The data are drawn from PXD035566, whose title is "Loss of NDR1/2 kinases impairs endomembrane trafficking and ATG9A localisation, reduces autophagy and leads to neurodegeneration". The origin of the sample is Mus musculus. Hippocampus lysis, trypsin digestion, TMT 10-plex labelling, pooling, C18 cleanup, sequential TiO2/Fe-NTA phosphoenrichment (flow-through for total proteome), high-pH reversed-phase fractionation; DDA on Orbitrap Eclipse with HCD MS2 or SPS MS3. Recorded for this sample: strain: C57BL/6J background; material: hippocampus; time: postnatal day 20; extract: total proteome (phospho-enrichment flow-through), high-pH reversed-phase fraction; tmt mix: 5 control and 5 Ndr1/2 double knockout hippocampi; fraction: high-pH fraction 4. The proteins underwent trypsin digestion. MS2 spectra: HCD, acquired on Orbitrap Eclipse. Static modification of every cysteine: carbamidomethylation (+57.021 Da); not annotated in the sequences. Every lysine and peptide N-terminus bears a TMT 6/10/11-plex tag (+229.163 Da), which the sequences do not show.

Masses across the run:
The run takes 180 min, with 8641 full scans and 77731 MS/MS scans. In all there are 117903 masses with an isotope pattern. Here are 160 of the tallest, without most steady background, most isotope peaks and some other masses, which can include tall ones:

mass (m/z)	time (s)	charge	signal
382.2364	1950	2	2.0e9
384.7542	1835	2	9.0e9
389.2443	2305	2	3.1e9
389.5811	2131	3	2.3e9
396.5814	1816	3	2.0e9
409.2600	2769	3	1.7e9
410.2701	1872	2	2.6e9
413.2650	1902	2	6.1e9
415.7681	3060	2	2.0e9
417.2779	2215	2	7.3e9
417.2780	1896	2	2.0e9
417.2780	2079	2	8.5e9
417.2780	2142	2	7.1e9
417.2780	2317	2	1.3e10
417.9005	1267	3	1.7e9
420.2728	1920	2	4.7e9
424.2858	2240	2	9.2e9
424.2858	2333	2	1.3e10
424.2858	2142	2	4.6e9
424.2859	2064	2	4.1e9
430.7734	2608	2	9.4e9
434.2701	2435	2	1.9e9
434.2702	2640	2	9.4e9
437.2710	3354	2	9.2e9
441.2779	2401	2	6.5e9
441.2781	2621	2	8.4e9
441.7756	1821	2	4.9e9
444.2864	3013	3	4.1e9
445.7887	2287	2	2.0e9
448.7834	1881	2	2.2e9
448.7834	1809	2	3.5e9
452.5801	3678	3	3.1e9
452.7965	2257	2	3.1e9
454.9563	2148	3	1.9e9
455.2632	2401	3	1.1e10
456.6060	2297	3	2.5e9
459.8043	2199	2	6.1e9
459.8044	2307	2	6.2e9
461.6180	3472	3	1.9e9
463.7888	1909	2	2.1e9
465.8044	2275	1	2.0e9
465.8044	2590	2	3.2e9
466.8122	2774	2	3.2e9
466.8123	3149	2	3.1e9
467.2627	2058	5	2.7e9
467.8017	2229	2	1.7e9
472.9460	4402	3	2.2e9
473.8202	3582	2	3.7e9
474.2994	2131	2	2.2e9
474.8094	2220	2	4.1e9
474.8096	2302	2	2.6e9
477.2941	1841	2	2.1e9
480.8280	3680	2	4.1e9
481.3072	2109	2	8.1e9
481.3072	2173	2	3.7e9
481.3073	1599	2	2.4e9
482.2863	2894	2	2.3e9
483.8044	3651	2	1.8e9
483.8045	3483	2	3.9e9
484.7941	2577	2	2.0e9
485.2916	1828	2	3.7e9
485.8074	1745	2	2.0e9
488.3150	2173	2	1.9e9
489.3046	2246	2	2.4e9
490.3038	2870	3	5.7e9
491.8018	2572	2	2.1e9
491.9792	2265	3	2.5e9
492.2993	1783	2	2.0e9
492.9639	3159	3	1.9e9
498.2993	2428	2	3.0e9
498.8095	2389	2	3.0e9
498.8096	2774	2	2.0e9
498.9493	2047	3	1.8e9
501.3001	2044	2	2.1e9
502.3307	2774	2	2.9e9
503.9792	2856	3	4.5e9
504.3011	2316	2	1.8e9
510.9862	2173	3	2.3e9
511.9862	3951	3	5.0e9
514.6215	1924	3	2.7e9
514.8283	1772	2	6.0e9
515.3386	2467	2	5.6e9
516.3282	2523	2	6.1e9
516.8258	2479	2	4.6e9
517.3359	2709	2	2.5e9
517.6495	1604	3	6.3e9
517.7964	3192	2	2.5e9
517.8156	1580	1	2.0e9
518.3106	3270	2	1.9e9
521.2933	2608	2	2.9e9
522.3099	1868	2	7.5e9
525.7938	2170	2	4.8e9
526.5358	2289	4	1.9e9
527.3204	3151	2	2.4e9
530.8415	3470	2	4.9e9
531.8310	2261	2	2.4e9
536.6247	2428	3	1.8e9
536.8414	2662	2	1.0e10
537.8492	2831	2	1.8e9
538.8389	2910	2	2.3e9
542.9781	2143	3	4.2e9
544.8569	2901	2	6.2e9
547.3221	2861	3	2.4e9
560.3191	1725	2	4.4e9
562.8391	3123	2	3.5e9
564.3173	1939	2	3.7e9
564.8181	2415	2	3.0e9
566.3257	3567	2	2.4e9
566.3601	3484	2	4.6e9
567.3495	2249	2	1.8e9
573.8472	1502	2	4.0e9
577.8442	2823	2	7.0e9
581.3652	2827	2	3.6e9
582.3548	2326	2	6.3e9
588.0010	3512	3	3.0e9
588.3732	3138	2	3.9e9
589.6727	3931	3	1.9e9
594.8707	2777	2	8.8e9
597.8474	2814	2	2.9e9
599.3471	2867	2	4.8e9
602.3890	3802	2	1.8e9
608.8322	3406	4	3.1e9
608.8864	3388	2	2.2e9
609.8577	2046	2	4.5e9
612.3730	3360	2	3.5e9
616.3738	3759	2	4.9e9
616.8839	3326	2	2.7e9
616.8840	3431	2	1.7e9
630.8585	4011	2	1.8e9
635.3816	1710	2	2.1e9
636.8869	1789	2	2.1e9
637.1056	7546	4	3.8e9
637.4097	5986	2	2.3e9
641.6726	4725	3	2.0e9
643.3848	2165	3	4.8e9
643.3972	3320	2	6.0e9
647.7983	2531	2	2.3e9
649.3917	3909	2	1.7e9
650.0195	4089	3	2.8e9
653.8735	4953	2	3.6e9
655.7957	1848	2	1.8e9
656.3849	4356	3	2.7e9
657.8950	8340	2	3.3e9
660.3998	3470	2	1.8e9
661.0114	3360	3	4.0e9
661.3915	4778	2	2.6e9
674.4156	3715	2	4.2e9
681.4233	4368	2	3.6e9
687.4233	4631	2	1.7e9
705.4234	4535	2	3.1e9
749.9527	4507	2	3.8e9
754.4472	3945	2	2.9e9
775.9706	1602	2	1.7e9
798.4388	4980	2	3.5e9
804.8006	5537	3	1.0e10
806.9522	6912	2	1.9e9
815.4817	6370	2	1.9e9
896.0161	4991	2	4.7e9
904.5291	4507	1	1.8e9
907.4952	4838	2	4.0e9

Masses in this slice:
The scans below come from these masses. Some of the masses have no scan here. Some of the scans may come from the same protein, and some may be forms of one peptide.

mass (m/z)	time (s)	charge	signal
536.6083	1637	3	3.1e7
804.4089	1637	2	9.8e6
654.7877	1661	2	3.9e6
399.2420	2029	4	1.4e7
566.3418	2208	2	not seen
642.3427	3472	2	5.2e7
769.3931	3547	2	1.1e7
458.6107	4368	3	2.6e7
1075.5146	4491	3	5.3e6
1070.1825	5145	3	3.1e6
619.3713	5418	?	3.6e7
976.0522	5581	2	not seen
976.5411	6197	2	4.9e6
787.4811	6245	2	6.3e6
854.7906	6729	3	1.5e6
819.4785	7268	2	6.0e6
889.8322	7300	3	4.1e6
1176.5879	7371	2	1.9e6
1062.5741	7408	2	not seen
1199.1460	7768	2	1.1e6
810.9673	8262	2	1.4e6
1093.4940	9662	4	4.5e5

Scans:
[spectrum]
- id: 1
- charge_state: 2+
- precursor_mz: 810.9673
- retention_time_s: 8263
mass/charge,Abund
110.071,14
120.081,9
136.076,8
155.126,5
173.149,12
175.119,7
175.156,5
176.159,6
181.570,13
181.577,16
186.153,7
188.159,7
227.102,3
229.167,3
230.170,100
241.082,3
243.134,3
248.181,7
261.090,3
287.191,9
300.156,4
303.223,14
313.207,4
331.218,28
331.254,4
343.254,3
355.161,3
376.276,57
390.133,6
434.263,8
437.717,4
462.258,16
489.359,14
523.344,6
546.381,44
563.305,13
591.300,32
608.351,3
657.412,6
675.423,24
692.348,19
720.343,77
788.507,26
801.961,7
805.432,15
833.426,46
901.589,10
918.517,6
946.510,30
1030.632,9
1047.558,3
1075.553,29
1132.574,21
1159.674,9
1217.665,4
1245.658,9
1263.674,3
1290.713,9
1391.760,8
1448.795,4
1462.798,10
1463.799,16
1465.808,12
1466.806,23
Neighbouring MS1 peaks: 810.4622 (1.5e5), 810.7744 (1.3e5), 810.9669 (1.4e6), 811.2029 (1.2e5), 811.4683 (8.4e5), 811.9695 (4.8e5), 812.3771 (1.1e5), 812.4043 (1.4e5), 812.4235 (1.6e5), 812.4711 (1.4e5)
Fragment annotation:
376.28,y1+
489.36,y2+
546.38,y3+
675.42,y4+
788.51,y5+
901.59,y6+
1030.63,y7+
1159.67,y8+
1290.71,y9+
331.22,b1+
462.26,b2+
591.30,b3+
720.34,b4+
833.43,b5+
946.51,b6+
1075.55,b7+
1132.57,b8+
1245.66,b9+
657.41,y4-H2O+
303.22,a1+
434.26,a2+
563.31,a3+
692.35,a4+
805.43,a5+
918.52,a6+
1047.56,a7+
1217.67,a9+
801.96,prec-H2O++
243.13,internal EI
261.09,internal ME
300.16,internal LEG
390.13,internal MEE
230.17,intact tag
Peptide: TMEEILEGLK
Match confidence: firm
Other candidates: nothing close

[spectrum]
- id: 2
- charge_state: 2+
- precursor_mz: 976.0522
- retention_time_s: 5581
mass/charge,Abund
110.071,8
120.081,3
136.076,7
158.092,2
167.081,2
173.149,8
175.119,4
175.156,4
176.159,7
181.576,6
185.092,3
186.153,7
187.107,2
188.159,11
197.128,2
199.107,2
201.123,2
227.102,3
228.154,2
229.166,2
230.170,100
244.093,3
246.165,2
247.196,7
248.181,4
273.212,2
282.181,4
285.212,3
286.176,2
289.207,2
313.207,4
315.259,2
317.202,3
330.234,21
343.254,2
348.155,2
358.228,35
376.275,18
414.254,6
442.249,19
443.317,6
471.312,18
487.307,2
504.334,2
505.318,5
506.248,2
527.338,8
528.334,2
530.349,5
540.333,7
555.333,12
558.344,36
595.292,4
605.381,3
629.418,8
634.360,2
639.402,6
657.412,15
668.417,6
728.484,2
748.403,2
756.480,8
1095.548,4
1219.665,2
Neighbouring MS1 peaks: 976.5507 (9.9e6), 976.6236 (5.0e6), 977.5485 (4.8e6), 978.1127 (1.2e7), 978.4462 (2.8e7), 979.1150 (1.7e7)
Fragment annotation: no assignments
Peptide: unidentified
Some peaks fit a peptide that may have been co-isolated: QLSVVVPSYNEEK (2+, m/z 975.55): y1+ 376.28, b2+ 471.31, y2+ 505.32, b3+ 558.34, y3+ 634.36, b4+ 657.41, y4+ 748.40, b5+ 756.48, y7+ 1095.55

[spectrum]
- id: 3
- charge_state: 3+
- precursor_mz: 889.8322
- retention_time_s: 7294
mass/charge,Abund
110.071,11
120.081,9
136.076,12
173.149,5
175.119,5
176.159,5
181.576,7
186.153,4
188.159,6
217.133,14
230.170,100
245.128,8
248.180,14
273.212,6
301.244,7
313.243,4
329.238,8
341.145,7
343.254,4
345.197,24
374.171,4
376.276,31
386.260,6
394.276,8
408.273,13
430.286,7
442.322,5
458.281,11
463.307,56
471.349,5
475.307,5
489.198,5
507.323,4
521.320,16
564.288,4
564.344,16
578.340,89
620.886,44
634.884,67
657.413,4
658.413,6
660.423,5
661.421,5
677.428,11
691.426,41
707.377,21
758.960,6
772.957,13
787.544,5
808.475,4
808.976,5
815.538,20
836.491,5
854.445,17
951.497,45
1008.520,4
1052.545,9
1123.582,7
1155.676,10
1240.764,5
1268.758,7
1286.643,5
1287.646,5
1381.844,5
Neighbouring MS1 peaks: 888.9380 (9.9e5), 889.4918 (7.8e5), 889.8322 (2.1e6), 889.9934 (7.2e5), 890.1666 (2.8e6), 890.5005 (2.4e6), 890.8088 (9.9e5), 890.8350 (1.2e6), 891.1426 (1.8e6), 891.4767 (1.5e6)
Fragment annotation:
376.28,y1+
463.31,y2+
707.38,y4+
854.45,y5+
951.50,y6+
1052.55,y7+
1123.58,y8+
1286.64,y9+
345.20,b1+
458.28,b2+
815.54,b3+
408.27,b3++
521.32,b5++
1155.68,b6+
1268.76,b7+
634.88,b7++
1381.84,b8+
691.43,b8++
772.96,b9++
808.48,b10++
430.29,a2+
787.54,a3+
1240.76,a7+
217.13,internal PF-CO
245.13,internal PF
341.15,internal PEN
374.17,internal PFE
471.35,internal LK
489.20,internal PFED
120.08,immonium F
136.08,immonium Y
230.17,intact tag
808.98,b10++ iso1
1287.65,y9+ iso1
Peptide: DLKPENLLYATPFEDSK
Match confidence: firm
Other candidates: nothing close

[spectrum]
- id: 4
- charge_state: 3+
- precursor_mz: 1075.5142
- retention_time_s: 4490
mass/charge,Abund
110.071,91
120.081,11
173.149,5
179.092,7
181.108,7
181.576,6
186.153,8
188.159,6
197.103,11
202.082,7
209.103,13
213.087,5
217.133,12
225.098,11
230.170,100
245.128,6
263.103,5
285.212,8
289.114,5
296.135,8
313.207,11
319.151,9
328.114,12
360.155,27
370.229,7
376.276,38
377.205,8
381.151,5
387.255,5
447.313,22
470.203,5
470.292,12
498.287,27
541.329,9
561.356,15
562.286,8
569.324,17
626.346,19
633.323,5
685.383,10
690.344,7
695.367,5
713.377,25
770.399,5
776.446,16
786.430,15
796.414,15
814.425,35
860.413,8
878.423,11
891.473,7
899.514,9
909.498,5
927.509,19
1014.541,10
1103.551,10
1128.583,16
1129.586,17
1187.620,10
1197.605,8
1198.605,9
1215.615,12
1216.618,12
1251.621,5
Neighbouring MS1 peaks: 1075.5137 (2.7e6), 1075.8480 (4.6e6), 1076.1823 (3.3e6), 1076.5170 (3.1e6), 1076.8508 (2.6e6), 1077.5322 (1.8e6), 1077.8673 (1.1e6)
Fragment annotation:
376.28,y1+
447.31,y2+
561.36,y3+
776.45,y5+
891.47,y6+
1103.55,y8+
377.21,b1+
562.29,b3+
633.32,b4+
690.34,b5+
878.42,b7+
370.23,b2-CH4SO+
498.29,b3-CH4SO+
569.32,b4-CH4SO+
626.35,b5-CH4SO+
713.38,b6-CH4SO+
814.43,b7-CH4SO+
860.41,b7-H2O+
927.51,b8-CH4SO+
1014.54,b9-CH4SO+
1128.58,b10-CH4SO+
1215.62,b11-CH4SO+
289.11,internal SNS
296.14,internal SHA
328.11,internal PDD
360.16,internal PFD
110.07,immonium H
120.08,immonium F
230.17,intact tag
1129.59,b10-CH4SO+ iso1
1216.62,b11-CH4SO+ iso1
Peptide: M[+15.9949]GQAGSTISNSHAQPFDFPDDSQNAK
Match confidence: good
Other candidates: nothing close

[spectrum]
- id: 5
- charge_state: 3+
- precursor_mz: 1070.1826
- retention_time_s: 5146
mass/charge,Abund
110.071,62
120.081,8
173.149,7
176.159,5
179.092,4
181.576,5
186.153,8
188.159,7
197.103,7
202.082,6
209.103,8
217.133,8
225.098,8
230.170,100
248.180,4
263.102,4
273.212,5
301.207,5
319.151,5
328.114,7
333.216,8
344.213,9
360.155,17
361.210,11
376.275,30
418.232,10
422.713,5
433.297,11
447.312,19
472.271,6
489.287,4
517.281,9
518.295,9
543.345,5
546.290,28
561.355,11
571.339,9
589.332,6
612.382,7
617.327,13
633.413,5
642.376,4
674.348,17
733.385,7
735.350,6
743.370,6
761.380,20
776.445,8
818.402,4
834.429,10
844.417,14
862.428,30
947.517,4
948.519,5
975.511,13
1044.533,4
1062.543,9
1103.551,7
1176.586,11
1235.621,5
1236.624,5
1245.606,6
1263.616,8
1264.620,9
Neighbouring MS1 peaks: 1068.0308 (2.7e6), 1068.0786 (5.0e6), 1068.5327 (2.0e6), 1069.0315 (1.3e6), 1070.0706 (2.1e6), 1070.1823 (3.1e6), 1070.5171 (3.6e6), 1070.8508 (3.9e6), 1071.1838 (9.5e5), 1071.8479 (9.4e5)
Compared with scan 4, the neutral mass is about 15.99 Da lighter. The peaks in common include scan 4's y1+, y2+, y3+, y5+ and y8+. Shifted by that mass: that scan's b1+ to 361.21, b3+ to 546.29, b4+ to 617.33, b5+ to 674.35, b7+ to 862.43.
Fragment annotation:
376.28,y1+
447.31,y2+
561.36,y3+
776.45,y5+
1103.55,y8+
361.21,b1+
418.23,b2+
546.29,b3+
617.33,b4+
674.35,b5+
761.38,b6+
862.43,b7+
975.51,b8+
1062.54,b9+
1176.59,b10+
1263.62,b11+
543.35,y3-H2O+
743.37,b6-H2O+
844.42,b7-H2O+
1044.53,b9-H2O+
1245.61,b11-H2O+
333.22,a1+
518.30,a3+
589.33,a4+
733.39,a6+
834.43,a7+
947.52,a8+
1235.62,a11+
197.10,internal SH-CO
202.08,internal SN
209.10,internal HA
225.10,internal SH
263.10,internal FD
328.11,internal PDD
360.16,internal PFD
110.07,immonium H
120.08,immonium F
230.17,intact tag
948.52,a8+ iso1
1236.62,a11+ iso1
1264.62,b11+ iso1
Peptide: MGQAGSTISNSHAQPFDFPDDSQNAK
Match confidence: firm
Other candidates: nothing close

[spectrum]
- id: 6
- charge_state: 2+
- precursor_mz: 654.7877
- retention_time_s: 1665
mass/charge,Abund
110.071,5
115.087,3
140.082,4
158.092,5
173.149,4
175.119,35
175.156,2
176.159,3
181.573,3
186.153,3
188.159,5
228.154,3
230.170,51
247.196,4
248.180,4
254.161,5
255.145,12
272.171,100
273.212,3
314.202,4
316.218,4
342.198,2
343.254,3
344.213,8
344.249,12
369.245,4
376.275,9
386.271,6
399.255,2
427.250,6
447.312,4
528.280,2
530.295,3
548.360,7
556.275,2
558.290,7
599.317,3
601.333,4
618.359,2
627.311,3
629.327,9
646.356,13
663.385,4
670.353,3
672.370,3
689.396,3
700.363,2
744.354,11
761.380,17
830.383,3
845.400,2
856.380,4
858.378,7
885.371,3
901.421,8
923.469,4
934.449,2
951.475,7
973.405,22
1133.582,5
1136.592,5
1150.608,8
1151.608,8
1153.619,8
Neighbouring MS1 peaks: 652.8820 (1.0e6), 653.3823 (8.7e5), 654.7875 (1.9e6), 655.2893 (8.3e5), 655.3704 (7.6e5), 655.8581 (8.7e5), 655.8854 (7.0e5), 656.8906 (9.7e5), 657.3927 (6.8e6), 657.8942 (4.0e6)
Fragment annotation: no assignments
Peptide: none found

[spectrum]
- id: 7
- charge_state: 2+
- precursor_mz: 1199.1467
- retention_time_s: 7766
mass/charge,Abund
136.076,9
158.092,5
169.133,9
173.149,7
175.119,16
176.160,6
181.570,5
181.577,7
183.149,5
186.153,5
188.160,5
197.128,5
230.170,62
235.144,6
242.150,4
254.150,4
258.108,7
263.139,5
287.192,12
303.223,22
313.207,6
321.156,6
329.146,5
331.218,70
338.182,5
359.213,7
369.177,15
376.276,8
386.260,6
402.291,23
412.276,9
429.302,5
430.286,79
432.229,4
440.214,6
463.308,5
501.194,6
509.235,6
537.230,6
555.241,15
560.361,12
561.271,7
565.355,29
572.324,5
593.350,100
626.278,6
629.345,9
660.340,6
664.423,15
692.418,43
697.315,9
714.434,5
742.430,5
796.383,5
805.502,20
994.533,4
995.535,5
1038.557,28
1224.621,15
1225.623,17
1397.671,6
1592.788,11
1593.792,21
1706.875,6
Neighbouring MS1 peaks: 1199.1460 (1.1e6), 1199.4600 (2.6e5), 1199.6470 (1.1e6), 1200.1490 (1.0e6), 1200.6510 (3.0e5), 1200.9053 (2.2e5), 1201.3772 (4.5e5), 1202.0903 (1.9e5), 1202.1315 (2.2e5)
Fragment annotation:
175.12,y1+
338.18,y2+
1038.56,y10+
1224.62,y12+
1592.79,y16+
331.22,b1+
430.29,b2+
593.35,b3+
692.42,b4+
805.50,b5+
158.09,y1-NH3+
321.16,y2-NH3+
509.24,y4-NH3+
412.28,b2-H2O+
303.22,a1+
402.29,a2+
565.36,a3+
664.42,a4+
169.13,internal PV-CO
197.13,internal PV
235.14,internal VY-CO
242.15,internal AAV
254.15,internal PVG
258.11,internal ADA
263.14,internal VY
329.15,internal ADAA
369.18,internal PVGD
440.21,internal PVGDA
555.24,internal PVGDAD
136.08,immonium Y
230.17,intact tag
1225.62,y12+ iso1
1593.79,y16+ iso1
Peptide: TVYVLPVGDADAAVVATTSYR
Match confidence: good
Other candidates: nothing close
Further peaks fit a co-eluting peptide: EVNGLPIMESNYFDPSK (2+, m/z 1199.62): y1+ 376.28, y2+ 463.31, y3+ 560.36, b3+ 572.32, b4+ 629.35, b5+ 742.43

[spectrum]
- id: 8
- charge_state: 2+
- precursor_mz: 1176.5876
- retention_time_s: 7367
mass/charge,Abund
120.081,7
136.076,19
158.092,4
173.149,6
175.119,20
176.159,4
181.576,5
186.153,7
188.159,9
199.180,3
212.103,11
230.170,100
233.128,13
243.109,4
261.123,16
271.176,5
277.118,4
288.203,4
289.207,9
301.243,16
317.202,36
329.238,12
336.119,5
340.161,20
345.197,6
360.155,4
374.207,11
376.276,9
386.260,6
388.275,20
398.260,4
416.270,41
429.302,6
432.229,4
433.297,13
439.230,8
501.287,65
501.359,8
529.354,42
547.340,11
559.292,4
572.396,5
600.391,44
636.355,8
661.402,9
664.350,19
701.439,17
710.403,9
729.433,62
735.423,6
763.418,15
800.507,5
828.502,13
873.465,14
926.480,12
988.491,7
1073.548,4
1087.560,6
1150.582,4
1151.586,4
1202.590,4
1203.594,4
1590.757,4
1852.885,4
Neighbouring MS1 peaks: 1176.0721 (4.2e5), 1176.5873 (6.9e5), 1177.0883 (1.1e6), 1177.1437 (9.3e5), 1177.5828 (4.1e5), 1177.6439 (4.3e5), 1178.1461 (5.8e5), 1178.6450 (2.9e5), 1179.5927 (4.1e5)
Fragment annotation:
175.12,y1+
288.20,y2+
661.40,y5+
1150.58,y10+
329.24,b1+
386.26,b2+
501.29,b3+
664.35,b4+
763.42,b5+
926.48,b6+
1073.55,b7+
1202.59,b8+
158.09,y1-NH3+
271.18,y2-NH3+
301.24,a1+
636.36,a4+
735.42,a5+
336.12,internal GDY
374.21,internal PYL
120.08,immonium F
136.08,immonium Y
230.17,intact tag
1151.59,y10+ iso1
1203.59,b8+ iso1
Peptide: VGDYVYFENSSSNPYLIR
Match confidence: firm
Other candidates: nothing close
Further peaks fit a co-eluting peptide: SVLAEVPNQVVDYYNGK (2+, m/z 1177.15): y1+ 376.28, b2+ 416.27, y2+ 433.30, b3+ 529.35, y3+ 547.34, b4+ 600.39, y4+ 710.40, b5+ 729.43, b6+ 828.50, y5+ 873.47, y6+ 988.49, y7+ 1087.56

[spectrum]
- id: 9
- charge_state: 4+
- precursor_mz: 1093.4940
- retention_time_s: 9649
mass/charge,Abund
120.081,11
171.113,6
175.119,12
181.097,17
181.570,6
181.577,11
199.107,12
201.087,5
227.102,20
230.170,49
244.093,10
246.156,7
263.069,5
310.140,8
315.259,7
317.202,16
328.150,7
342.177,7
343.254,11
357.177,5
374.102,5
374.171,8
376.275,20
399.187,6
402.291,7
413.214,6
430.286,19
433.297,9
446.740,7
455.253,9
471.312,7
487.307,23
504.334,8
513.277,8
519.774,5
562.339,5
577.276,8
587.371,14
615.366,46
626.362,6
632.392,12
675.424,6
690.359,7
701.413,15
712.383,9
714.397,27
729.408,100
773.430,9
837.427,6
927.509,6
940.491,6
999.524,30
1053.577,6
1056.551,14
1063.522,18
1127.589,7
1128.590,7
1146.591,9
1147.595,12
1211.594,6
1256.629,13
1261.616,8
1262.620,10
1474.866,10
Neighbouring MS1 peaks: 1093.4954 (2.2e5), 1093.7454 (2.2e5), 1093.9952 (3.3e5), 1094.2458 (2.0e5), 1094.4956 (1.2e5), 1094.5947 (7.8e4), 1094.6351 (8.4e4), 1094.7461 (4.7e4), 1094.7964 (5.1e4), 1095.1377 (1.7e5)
Fragment annotation: no assignments
Peptide: unassigned

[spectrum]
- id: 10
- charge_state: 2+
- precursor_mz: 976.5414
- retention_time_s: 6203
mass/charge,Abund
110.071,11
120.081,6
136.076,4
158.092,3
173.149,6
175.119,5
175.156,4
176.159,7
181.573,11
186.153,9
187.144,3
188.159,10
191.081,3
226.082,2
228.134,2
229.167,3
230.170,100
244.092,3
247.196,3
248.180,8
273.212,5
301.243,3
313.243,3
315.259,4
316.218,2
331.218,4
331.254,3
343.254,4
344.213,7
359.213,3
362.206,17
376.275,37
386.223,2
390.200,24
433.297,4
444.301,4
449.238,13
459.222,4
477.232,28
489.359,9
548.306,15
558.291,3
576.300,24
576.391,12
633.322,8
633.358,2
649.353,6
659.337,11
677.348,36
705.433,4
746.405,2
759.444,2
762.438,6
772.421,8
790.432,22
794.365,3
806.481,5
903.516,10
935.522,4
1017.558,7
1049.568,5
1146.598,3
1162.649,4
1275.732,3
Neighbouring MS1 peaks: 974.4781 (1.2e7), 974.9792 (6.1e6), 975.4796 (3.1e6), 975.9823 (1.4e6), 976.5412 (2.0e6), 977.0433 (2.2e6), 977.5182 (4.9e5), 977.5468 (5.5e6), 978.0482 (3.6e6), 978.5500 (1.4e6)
Fragment annotation:
376.28,y1+
489.36,y2+
576.39,y3+
705.43,y4+
806.48,y5+
935.52,y6+
1049.57,y7+
1162.65,y8+
1275.73,y9+
390.20,b1+
477.23,b2+
576.30,b3+
677.35,b4+
790.43,b5+
903.52,b6+
1017.56,b7+
1146.60,b8+
459.22,b2-H2O+
558.29,b3-H2O+
659.34,b4-H2O+
772.42,b5-H2O+
362.21,a1+
449.24,a2+
548.31,a3+
649.35,a4+
762.44,a5+
226.08,internal NE-H2O
228.13,internal LN
244.09,internal NE
230.17,intact tag
Peptide: CSVTLLNETESLK
Match confidence: firm
Other candidates: nothing close

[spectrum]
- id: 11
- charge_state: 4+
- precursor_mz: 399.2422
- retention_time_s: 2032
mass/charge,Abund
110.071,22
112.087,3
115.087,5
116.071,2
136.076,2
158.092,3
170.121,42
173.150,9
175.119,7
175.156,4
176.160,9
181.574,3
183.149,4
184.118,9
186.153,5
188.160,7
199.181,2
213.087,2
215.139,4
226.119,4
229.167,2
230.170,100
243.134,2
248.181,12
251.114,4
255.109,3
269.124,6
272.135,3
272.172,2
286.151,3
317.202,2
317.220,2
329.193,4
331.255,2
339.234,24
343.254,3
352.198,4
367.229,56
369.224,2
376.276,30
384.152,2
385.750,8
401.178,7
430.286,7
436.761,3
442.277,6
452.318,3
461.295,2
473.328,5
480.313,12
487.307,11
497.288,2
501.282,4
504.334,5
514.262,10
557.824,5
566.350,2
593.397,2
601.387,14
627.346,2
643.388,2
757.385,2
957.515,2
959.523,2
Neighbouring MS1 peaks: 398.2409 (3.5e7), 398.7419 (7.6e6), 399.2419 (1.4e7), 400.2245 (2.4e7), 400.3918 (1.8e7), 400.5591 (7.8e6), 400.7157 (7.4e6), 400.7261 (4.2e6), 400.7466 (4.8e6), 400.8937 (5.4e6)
Fragment annotation:
376.28,y1+
504.33,y2+
601.39,y3+
436.76,y5++
501.28,y6++
557.82,y7++
367.23,b1+
184.12,b1++
480.31,b2+
593.40,b3+
497.29,b6++
487.31,y2-NH3+
339.23,a1+
452.32,a2+
401.18,internal ERD
514.26,internal LERD
110.07,immonium H
112.09,immonium R-NH3
230.17,intact tag
Peptide: HLLERDPQK
Match confidence: firm
Other candidates: nothing close

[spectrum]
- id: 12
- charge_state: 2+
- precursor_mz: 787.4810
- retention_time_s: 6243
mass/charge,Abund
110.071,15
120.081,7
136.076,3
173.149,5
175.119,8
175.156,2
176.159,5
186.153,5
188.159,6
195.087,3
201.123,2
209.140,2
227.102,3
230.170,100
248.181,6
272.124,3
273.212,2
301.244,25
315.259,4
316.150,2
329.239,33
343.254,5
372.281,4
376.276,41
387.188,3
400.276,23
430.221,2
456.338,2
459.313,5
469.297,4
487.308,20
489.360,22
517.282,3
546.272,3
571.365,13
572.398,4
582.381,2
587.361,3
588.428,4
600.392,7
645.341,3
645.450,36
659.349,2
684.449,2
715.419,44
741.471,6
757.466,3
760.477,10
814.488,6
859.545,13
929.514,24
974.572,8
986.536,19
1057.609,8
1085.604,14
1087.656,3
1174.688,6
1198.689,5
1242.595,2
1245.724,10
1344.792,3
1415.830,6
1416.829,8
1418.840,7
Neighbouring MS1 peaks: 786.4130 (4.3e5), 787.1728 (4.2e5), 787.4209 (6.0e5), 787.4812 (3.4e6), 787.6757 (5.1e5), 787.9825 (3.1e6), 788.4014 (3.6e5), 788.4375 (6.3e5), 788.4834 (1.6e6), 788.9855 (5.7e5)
Fragment annotation:
376.28,y1+
489.36,y2+
588.43,y3+
645.45,y4+
760.48,y5+
859.55,y6+
974.57,y7+
1087.66,y8+
1174.69,y9+
1245.72,y10+
329.24,b1+
400.28,b2+
487.31,b3+
600.39,b4+
715.42,b5+
814.49,b6+
929.51,b7+
986.54,b8+
1085.60,b9+
1198.69,b10+
469.30,b3-H2O+
582.38,b4-H2O+
301.24,a1+
372.28,a2+
459.31,a3+
572.40,a4+
1057.61,a9+
201.12,internal SL
272.12,internal VDG
316.15,internal SLD
387.19,internal ASLD
230.17,intact tag
Peptide: VASLDVDGVIK
Match confidence: firm
Other candidates: nothing close

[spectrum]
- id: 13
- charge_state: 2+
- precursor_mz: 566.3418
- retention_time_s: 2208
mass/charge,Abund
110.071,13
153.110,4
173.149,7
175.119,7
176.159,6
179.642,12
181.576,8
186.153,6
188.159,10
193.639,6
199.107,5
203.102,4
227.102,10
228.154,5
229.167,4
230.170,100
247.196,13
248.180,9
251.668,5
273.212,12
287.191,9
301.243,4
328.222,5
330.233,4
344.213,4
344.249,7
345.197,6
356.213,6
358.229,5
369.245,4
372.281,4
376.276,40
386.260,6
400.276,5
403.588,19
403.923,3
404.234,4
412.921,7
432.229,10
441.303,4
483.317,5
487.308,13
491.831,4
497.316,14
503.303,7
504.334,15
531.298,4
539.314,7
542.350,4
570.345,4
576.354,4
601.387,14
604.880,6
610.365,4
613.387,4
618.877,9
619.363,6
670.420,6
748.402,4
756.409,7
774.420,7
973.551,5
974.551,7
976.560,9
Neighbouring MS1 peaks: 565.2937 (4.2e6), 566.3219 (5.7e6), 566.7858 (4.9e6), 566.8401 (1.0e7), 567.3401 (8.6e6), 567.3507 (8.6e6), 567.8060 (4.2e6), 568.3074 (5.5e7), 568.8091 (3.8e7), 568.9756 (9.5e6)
Fragment annotation:
376.28,y1+
504.33,y3+
601.39,y4+
345.20,b1+
432.23,b2+
531.30,b3+
756.41,b6+
487.31,y3-NH3+
404.23,a2+
503.30,a3+
230.17,intact tag
Peptide: DSVPGAK
Match confidence: speculative
Other candidates: nothing close

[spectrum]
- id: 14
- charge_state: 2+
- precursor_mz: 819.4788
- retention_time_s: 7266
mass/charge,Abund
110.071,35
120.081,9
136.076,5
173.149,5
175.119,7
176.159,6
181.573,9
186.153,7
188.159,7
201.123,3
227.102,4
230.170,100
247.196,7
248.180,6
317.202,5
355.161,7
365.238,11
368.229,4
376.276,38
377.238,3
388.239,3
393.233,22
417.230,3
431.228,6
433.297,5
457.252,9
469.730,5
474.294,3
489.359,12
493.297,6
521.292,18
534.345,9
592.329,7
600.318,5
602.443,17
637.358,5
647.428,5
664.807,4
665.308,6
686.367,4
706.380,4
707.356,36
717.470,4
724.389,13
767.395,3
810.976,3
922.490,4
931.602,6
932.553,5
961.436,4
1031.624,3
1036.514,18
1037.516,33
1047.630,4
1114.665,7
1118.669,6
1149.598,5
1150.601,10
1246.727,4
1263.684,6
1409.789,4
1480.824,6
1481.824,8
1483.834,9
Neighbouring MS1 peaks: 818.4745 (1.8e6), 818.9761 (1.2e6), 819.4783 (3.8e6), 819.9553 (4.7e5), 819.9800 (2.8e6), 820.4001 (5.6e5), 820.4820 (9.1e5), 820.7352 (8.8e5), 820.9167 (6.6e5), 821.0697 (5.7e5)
Fragment annotation:
376.28,y1+
489.36,y2+
602.44,y3+
717.47,y4+
931.60,y6+
393.23,b1+
521.29,b2+
592.33,b3+
707.36,b4+
1036.51,b7+
1149.60,b8+
365.24,a1+
493.30,a2+
136.08,immonium Y
230.17,intact tag
Peptide: YQADITDLLK
Match confidence: firm
Other candidates: nothing close
Further peaks fit a co-eluting peptide: IMYSHLVDYFPEYDGPQR (3+, m/z 820.40): y1+ 175.12, y4+ 457.25, b2+ 474.29, b3+ 637.36, b4+ 724.39, y8+ 961.44

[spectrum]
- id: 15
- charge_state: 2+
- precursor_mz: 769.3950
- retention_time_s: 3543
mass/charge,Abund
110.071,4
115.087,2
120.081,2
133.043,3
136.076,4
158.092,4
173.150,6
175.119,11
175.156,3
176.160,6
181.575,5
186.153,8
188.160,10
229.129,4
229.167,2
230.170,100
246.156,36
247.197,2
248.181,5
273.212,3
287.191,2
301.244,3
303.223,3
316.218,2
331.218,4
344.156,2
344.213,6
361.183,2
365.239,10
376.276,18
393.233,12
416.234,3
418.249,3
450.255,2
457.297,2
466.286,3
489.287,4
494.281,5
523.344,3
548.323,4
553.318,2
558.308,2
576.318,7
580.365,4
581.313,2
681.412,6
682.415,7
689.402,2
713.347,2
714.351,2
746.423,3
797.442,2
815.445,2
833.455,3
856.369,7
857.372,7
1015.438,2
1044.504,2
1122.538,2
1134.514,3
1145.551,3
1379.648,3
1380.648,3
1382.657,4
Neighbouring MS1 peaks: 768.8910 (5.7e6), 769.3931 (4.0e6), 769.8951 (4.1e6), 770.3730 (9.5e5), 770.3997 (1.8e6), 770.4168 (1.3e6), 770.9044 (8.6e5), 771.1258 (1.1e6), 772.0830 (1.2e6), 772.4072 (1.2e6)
Fragment annotation:
175.12,y1+
246.16,y2+
361.18,y3+
331.22,b1+
418.25,b2+
489.29,b3+
576.32,b4+
689.40,b5+
746.42,b6+
833.46,b7+
158.09,y1-NH3+
229.13,y2-NH3+
344.16,y3-NH3+
558.31,b4-H2O+
815.45,b7-H2O+
303.22,a1+
548.32,a4+
133.04,immonium C(cam)
230.17,intact tag
Peptide: TSASIGSLCADAR
Match confidence: firm
Other candidates: nothing close
Further peaks fit a co-eluting peptide: YTSCDTGFK (2+, m/z 768.89): y1+ 376.28, b2+ 494.28, y2+ 523.34, y3+ 580.37, b3+ 581.31, y4+ 681.41, b5+ 856.37

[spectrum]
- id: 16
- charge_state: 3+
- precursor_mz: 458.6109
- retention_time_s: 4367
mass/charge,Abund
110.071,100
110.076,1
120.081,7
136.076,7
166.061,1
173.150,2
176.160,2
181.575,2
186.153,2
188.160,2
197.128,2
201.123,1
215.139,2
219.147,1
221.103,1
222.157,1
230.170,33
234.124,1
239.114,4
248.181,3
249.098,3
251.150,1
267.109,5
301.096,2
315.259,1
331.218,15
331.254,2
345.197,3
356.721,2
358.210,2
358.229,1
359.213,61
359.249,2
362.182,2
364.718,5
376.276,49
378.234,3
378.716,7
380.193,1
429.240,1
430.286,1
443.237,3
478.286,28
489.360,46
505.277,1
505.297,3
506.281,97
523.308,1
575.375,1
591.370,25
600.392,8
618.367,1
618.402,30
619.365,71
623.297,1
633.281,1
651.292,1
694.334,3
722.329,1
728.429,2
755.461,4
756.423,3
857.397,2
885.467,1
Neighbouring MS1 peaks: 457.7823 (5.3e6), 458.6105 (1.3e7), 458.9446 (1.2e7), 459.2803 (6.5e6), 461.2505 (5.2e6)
Fragment annotation:
376.28,y1+
489.36,y2+
618.40,y3+
755.46,y4+
378.23,y4++
359.21,b1+
506.28,b2+
619.37,b3+
756.42,b4+
378.72,b4++
885.47,b5+
443.24,b5++
359.25,y1-NH3+
600.39,y3-H2O+
331.22,a1+
478.29,a2+
591.37,a3+
728.43,a4+
239.11,internal HE-CO
249.10,internal HE-H2O
251.15,internal LH
267.11,internal HE
362.18,internal LHE-H2O
380.19,internal LHE
110.07,immonium H
120.08,immonium F
230.17,intact tag
Peptide: EFLHELK
Match confidence: firm
Other candidates: nothing close

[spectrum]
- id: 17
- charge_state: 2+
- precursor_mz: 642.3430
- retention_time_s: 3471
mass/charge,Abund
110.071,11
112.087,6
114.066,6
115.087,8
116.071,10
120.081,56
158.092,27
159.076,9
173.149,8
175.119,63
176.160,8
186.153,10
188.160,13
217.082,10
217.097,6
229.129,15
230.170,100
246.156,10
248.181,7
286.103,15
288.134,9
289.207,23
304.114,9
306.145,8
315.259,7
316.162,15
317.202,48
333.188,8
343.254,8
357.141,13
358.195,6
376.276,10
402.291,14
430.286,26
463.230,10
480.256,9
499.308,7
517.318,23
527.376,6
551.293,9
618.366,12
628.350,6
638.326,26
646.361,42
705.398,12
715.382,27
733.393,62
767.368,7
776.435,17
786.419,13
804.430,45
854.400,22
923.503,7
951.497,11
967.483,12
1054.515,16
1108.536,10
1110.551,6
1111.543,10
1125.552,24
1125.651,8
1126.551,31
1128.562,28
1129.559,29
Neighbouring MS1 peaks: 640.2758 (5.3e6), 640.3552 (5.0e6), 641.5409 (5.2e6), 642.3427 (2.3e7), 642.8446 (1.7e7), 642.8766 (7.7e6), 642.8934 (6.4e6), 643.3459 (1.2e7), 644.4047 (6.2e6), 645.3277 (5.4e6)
Fragment annotation:
175.12,y1+
246.16,y2+
333.19,y3+
480.26,y4+
551.29,y5+
638.33,y6+
767.37,y7+
854.40,y8+
967.48,y9+
317.20,b1+
430.29,b2+
517.32,b3+
646.36,b4+
733.39,b5+
804.43,b6+
951.50,b7+
158.09,y1-NH3+
229.13,y2-NH3+
316.16,y3-NH3+
463.23,y4-NH3+
499.31,b3-H2O+
628.35,b4-H2O+
715.38,b5-H2O+
786.42,b6-H2O+
289.21,a1+
402.29,a2+
618.37,a4+
705.40,a5+
776.44,a6+
923.50,a7+
159.08,internal SA
217.08,internal SE
286.10,internal SES-H2O
288.13,internal SAF-H2O
304.11,internal SES
306.15,internal SAF
112.09,immonium R-NH3
120.08,immonium F
230.17,intact tag
Peptide: SISESAFSAR
Match confidence: firm
Other candidates: nothing close

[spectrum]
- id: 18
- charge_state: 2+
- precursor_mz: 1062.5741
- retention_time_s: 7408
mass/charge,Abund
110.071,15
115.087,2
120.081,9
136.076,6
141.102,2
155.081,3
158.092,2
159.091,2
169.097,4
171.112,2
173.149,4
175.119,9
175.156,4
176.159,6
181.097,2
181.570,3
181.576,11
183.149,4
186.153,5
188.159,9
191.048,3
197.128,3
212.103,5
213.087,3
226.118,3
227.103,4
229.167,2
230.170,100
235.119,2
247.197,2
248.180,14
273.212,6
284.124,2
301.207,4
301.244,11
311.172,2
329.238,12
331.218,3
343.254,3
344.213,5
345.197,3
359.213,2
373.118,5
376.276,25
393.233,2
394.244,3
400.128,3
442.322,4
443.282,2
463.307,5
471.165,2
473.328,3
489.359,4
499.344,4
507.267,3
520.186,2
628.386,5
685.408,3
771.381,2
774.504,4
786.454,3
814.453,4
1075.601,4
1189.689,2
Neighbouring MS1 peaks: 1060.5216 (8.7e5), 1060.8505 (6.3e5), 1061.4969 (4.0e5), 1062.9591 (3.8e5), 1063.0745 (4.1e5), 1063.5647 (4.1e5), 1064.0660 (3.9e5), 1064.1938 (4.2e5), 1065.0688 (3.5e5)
Fragment annotation:
376.28,y1+
489.36,y2+
329.24,b1+
442.32,b2+
499.34,b3+
628.39,b4+
685.41,b5+
814.45,b6+
301.24,a1+
786.45,a6+
120.08,immonium F
230.17,intact tag
Peptide: VLGEGEFGSVMEGNLK
Match confidence: firm
Other candidates: nothing close

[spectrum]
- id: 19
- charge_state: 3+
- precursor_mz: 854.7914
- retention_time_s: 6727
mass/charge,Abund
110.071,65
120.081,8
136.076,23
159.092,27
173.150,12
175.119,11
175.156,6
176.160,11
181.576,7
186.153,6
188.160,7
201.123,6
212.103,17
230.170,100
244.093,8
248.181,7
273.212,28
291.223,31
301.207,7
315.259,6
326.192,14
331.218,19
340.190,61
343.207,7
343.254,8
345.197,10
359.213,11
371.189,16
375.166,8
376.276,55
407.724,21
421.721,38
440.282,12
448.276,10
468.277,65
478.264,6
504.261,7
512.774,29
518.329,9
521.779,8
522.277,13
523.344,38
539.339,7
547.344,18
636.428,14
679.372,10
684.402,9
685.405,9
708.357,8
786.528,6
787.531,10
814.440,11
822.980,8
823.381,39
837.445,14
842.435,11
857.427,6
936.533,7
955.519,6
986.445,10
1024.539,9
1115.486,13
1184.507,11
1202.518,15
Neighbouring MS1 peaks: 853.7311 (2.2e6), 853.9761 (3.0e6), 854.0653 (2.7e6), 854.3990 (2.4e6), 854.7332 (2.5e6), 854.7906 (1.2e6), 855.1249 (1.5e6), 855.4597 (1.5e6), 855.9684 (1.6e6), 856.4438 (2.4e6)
Fragment annotation:
376.28,y1+
523.34,y2+
636.43,y3+
936.53,y6+
331.22,b1+
468.28,b2+
679.37,b4+
340.19,b4++
842.44,b5+
421.72,b5++
955.52,b6+
478.26,b6++
521.78,b7++
1024.54,b7-H2O+
512.77,b7-H2O++
440.28,a2+
814.44,a5+
201.12,internal IS
212.10,internal PN
244.09,internal NE
375.17,internal PNY
110.07,immonium H
120.08,immonium F
136.08,immonium Y
230.17,intact tag
Peptide: THPNYISIINEDGNEIFK
Match confidence: firm
Other candidates: nothing close
Further peaks fit a co-eluting peptide: EYWDYESHVVEWGNQDDYQLVRK (4+, m/z 854.92): b2+ 522.28, b3+ 708.36, b4+ 823.38, b5+ 986.45, b6+ 1115.49, b7+ 1202.52

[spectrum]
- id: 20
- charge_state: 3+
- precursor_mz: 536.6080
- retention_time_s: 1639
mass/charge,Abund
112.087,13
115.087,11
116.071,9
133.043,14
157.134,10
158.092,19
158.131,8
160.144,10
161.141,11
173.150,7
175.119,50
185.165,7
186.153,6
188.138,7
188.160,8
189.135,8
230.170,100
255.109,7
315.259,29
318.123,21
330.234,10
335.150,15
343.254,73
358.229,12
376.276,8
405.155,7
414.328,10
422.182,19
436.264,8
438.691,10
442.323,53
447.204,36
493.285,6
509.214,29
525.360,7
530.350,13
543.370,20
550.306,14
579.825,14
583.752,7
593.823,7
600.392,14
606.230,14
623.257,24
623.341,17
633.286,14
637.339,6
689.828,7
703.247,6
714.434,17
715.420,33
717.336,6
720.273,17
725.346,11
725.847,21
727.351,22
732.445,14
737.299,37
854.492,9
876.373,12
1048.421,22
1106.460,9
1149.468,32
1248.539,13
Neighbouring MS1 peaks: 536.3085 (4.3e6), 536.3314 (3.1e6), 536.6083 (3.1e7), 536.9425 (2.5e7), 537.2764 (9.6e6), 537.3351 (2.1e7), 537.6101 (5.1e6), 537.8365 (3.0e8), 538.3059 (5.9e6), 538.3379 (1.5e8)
Fragment annotation:
175.12,y1+
335.15,y2+
422.18,y3+
509.21,y4+
255.11,y4++
623.26,y5+
737.30,y6+
447.20,y7++
583.75,y10++
633.29,y11++
343.25,b1+
442.32,b2+
543.37,b3+
600.39,b4+
715.42,b5+
436.26,b6++
493.29,b7++
550.31,b8++
593.82,b9++
637.34,b10++
158.09,y1-NH3+
318.12,y2-NH3+
405.16,y3-NH3+
606.23,y5-NH3+
720.27,y6-NH3+
876.37,y7-NH3+
438.69,y7-NH3++
1048.42,y9-NH3+
1149.47,y10-NH3+
1248.54,y11-NH3+
525.36,b3-H2O+
854.49,b6-NH3+
315.26,a1+
414.33,a2+
112.09,immonium R-NH3
133.04,immonium C(cam)
230.17,intact tag
Peptide: LVTGDRNNSSCR
Match confidence: firm
Other candidates: nothing close

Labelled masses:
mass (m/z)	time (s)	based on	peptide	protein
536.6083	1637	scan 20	LVTGDRNNSSCR	Gja1
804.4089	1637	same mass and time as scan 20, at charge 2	LVTGDRNNSSCR	Gja1
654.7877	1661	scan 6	unknown	-
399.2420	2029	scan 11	HLLERDPQK	Pnck
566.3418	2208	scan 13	DSVPGAK (only a guess)	Wdr91, if the peptide is right
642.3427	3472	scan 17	SISESAFSAR	Gpc4
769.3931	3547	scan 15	TSASIGSLCADAR	Plp1
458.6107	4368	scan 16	EFLHELK	Folh1 (or a close relative)
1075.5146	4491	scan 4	M[+15.9949]GQAGSTISNSHAQPFDFPDDSQNAK	Gja1
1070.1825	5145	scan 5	MGQAGSTISNSHAQPFDFPDDSQNAK	Gja1
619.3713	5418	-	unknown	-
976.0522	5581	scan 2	unknown	-
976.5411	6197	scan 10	CSVTLLNETESLK	Mta1
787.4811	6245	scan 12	VASLDVDGVIK	Wdr91
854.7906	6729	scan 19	THPNYISIINEDGNEIFK	Folh1
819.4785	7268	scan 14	YQADITDLLK	Mta1
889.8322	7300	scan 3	DLKPENLLYATPFEDSK	Pnck
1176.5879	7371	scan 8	VGDYVYFENSSSNPYLIR	Mta1 (or a close relative)
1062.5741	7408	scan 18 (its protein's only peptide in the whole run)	VLGEGEFGSVMEGNLK	Mertk (rests on one peptide)
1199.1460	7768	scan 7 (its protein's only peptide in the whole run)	TVYVLPVGDADAAVVATTSYR	Map6d1 (rests on one peptide)
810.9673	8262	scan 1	TMEEILEGLK	Serpina3k
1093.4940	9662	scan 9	unknown	-

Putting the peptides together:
- Scans 3 and 11: 2 peptides of Calcium/calmodulin-dependent protein kinase type 1B (Pnck, Q9QYK9). These scans cover residues 136-152 and 249-257 of its 343 residues.
- Scans 4, 5 and 20: 2 peptides of Gap junction alpha-1 protein (Gja1, P23242). These scans cover residues 288-299 and 320-345 of its 382 residues.
- Scans 8, 10 and 14: 3 peptides of Metastasis-associated protein MTA1 (Mta1, Q8K4B0). These scans cover residues 8-25, 126-138 and 173-182 of its 715 residues. 1 of the peptides could also come from a close relative.
- Scans 16 and 19: 2 peptides of Glutamate carboxypeptidase 2 (Folh1, O35409). These scans cover residues 62-68 and 125-142 of its 752 residues. 1 of the peptides could also come from a close relative.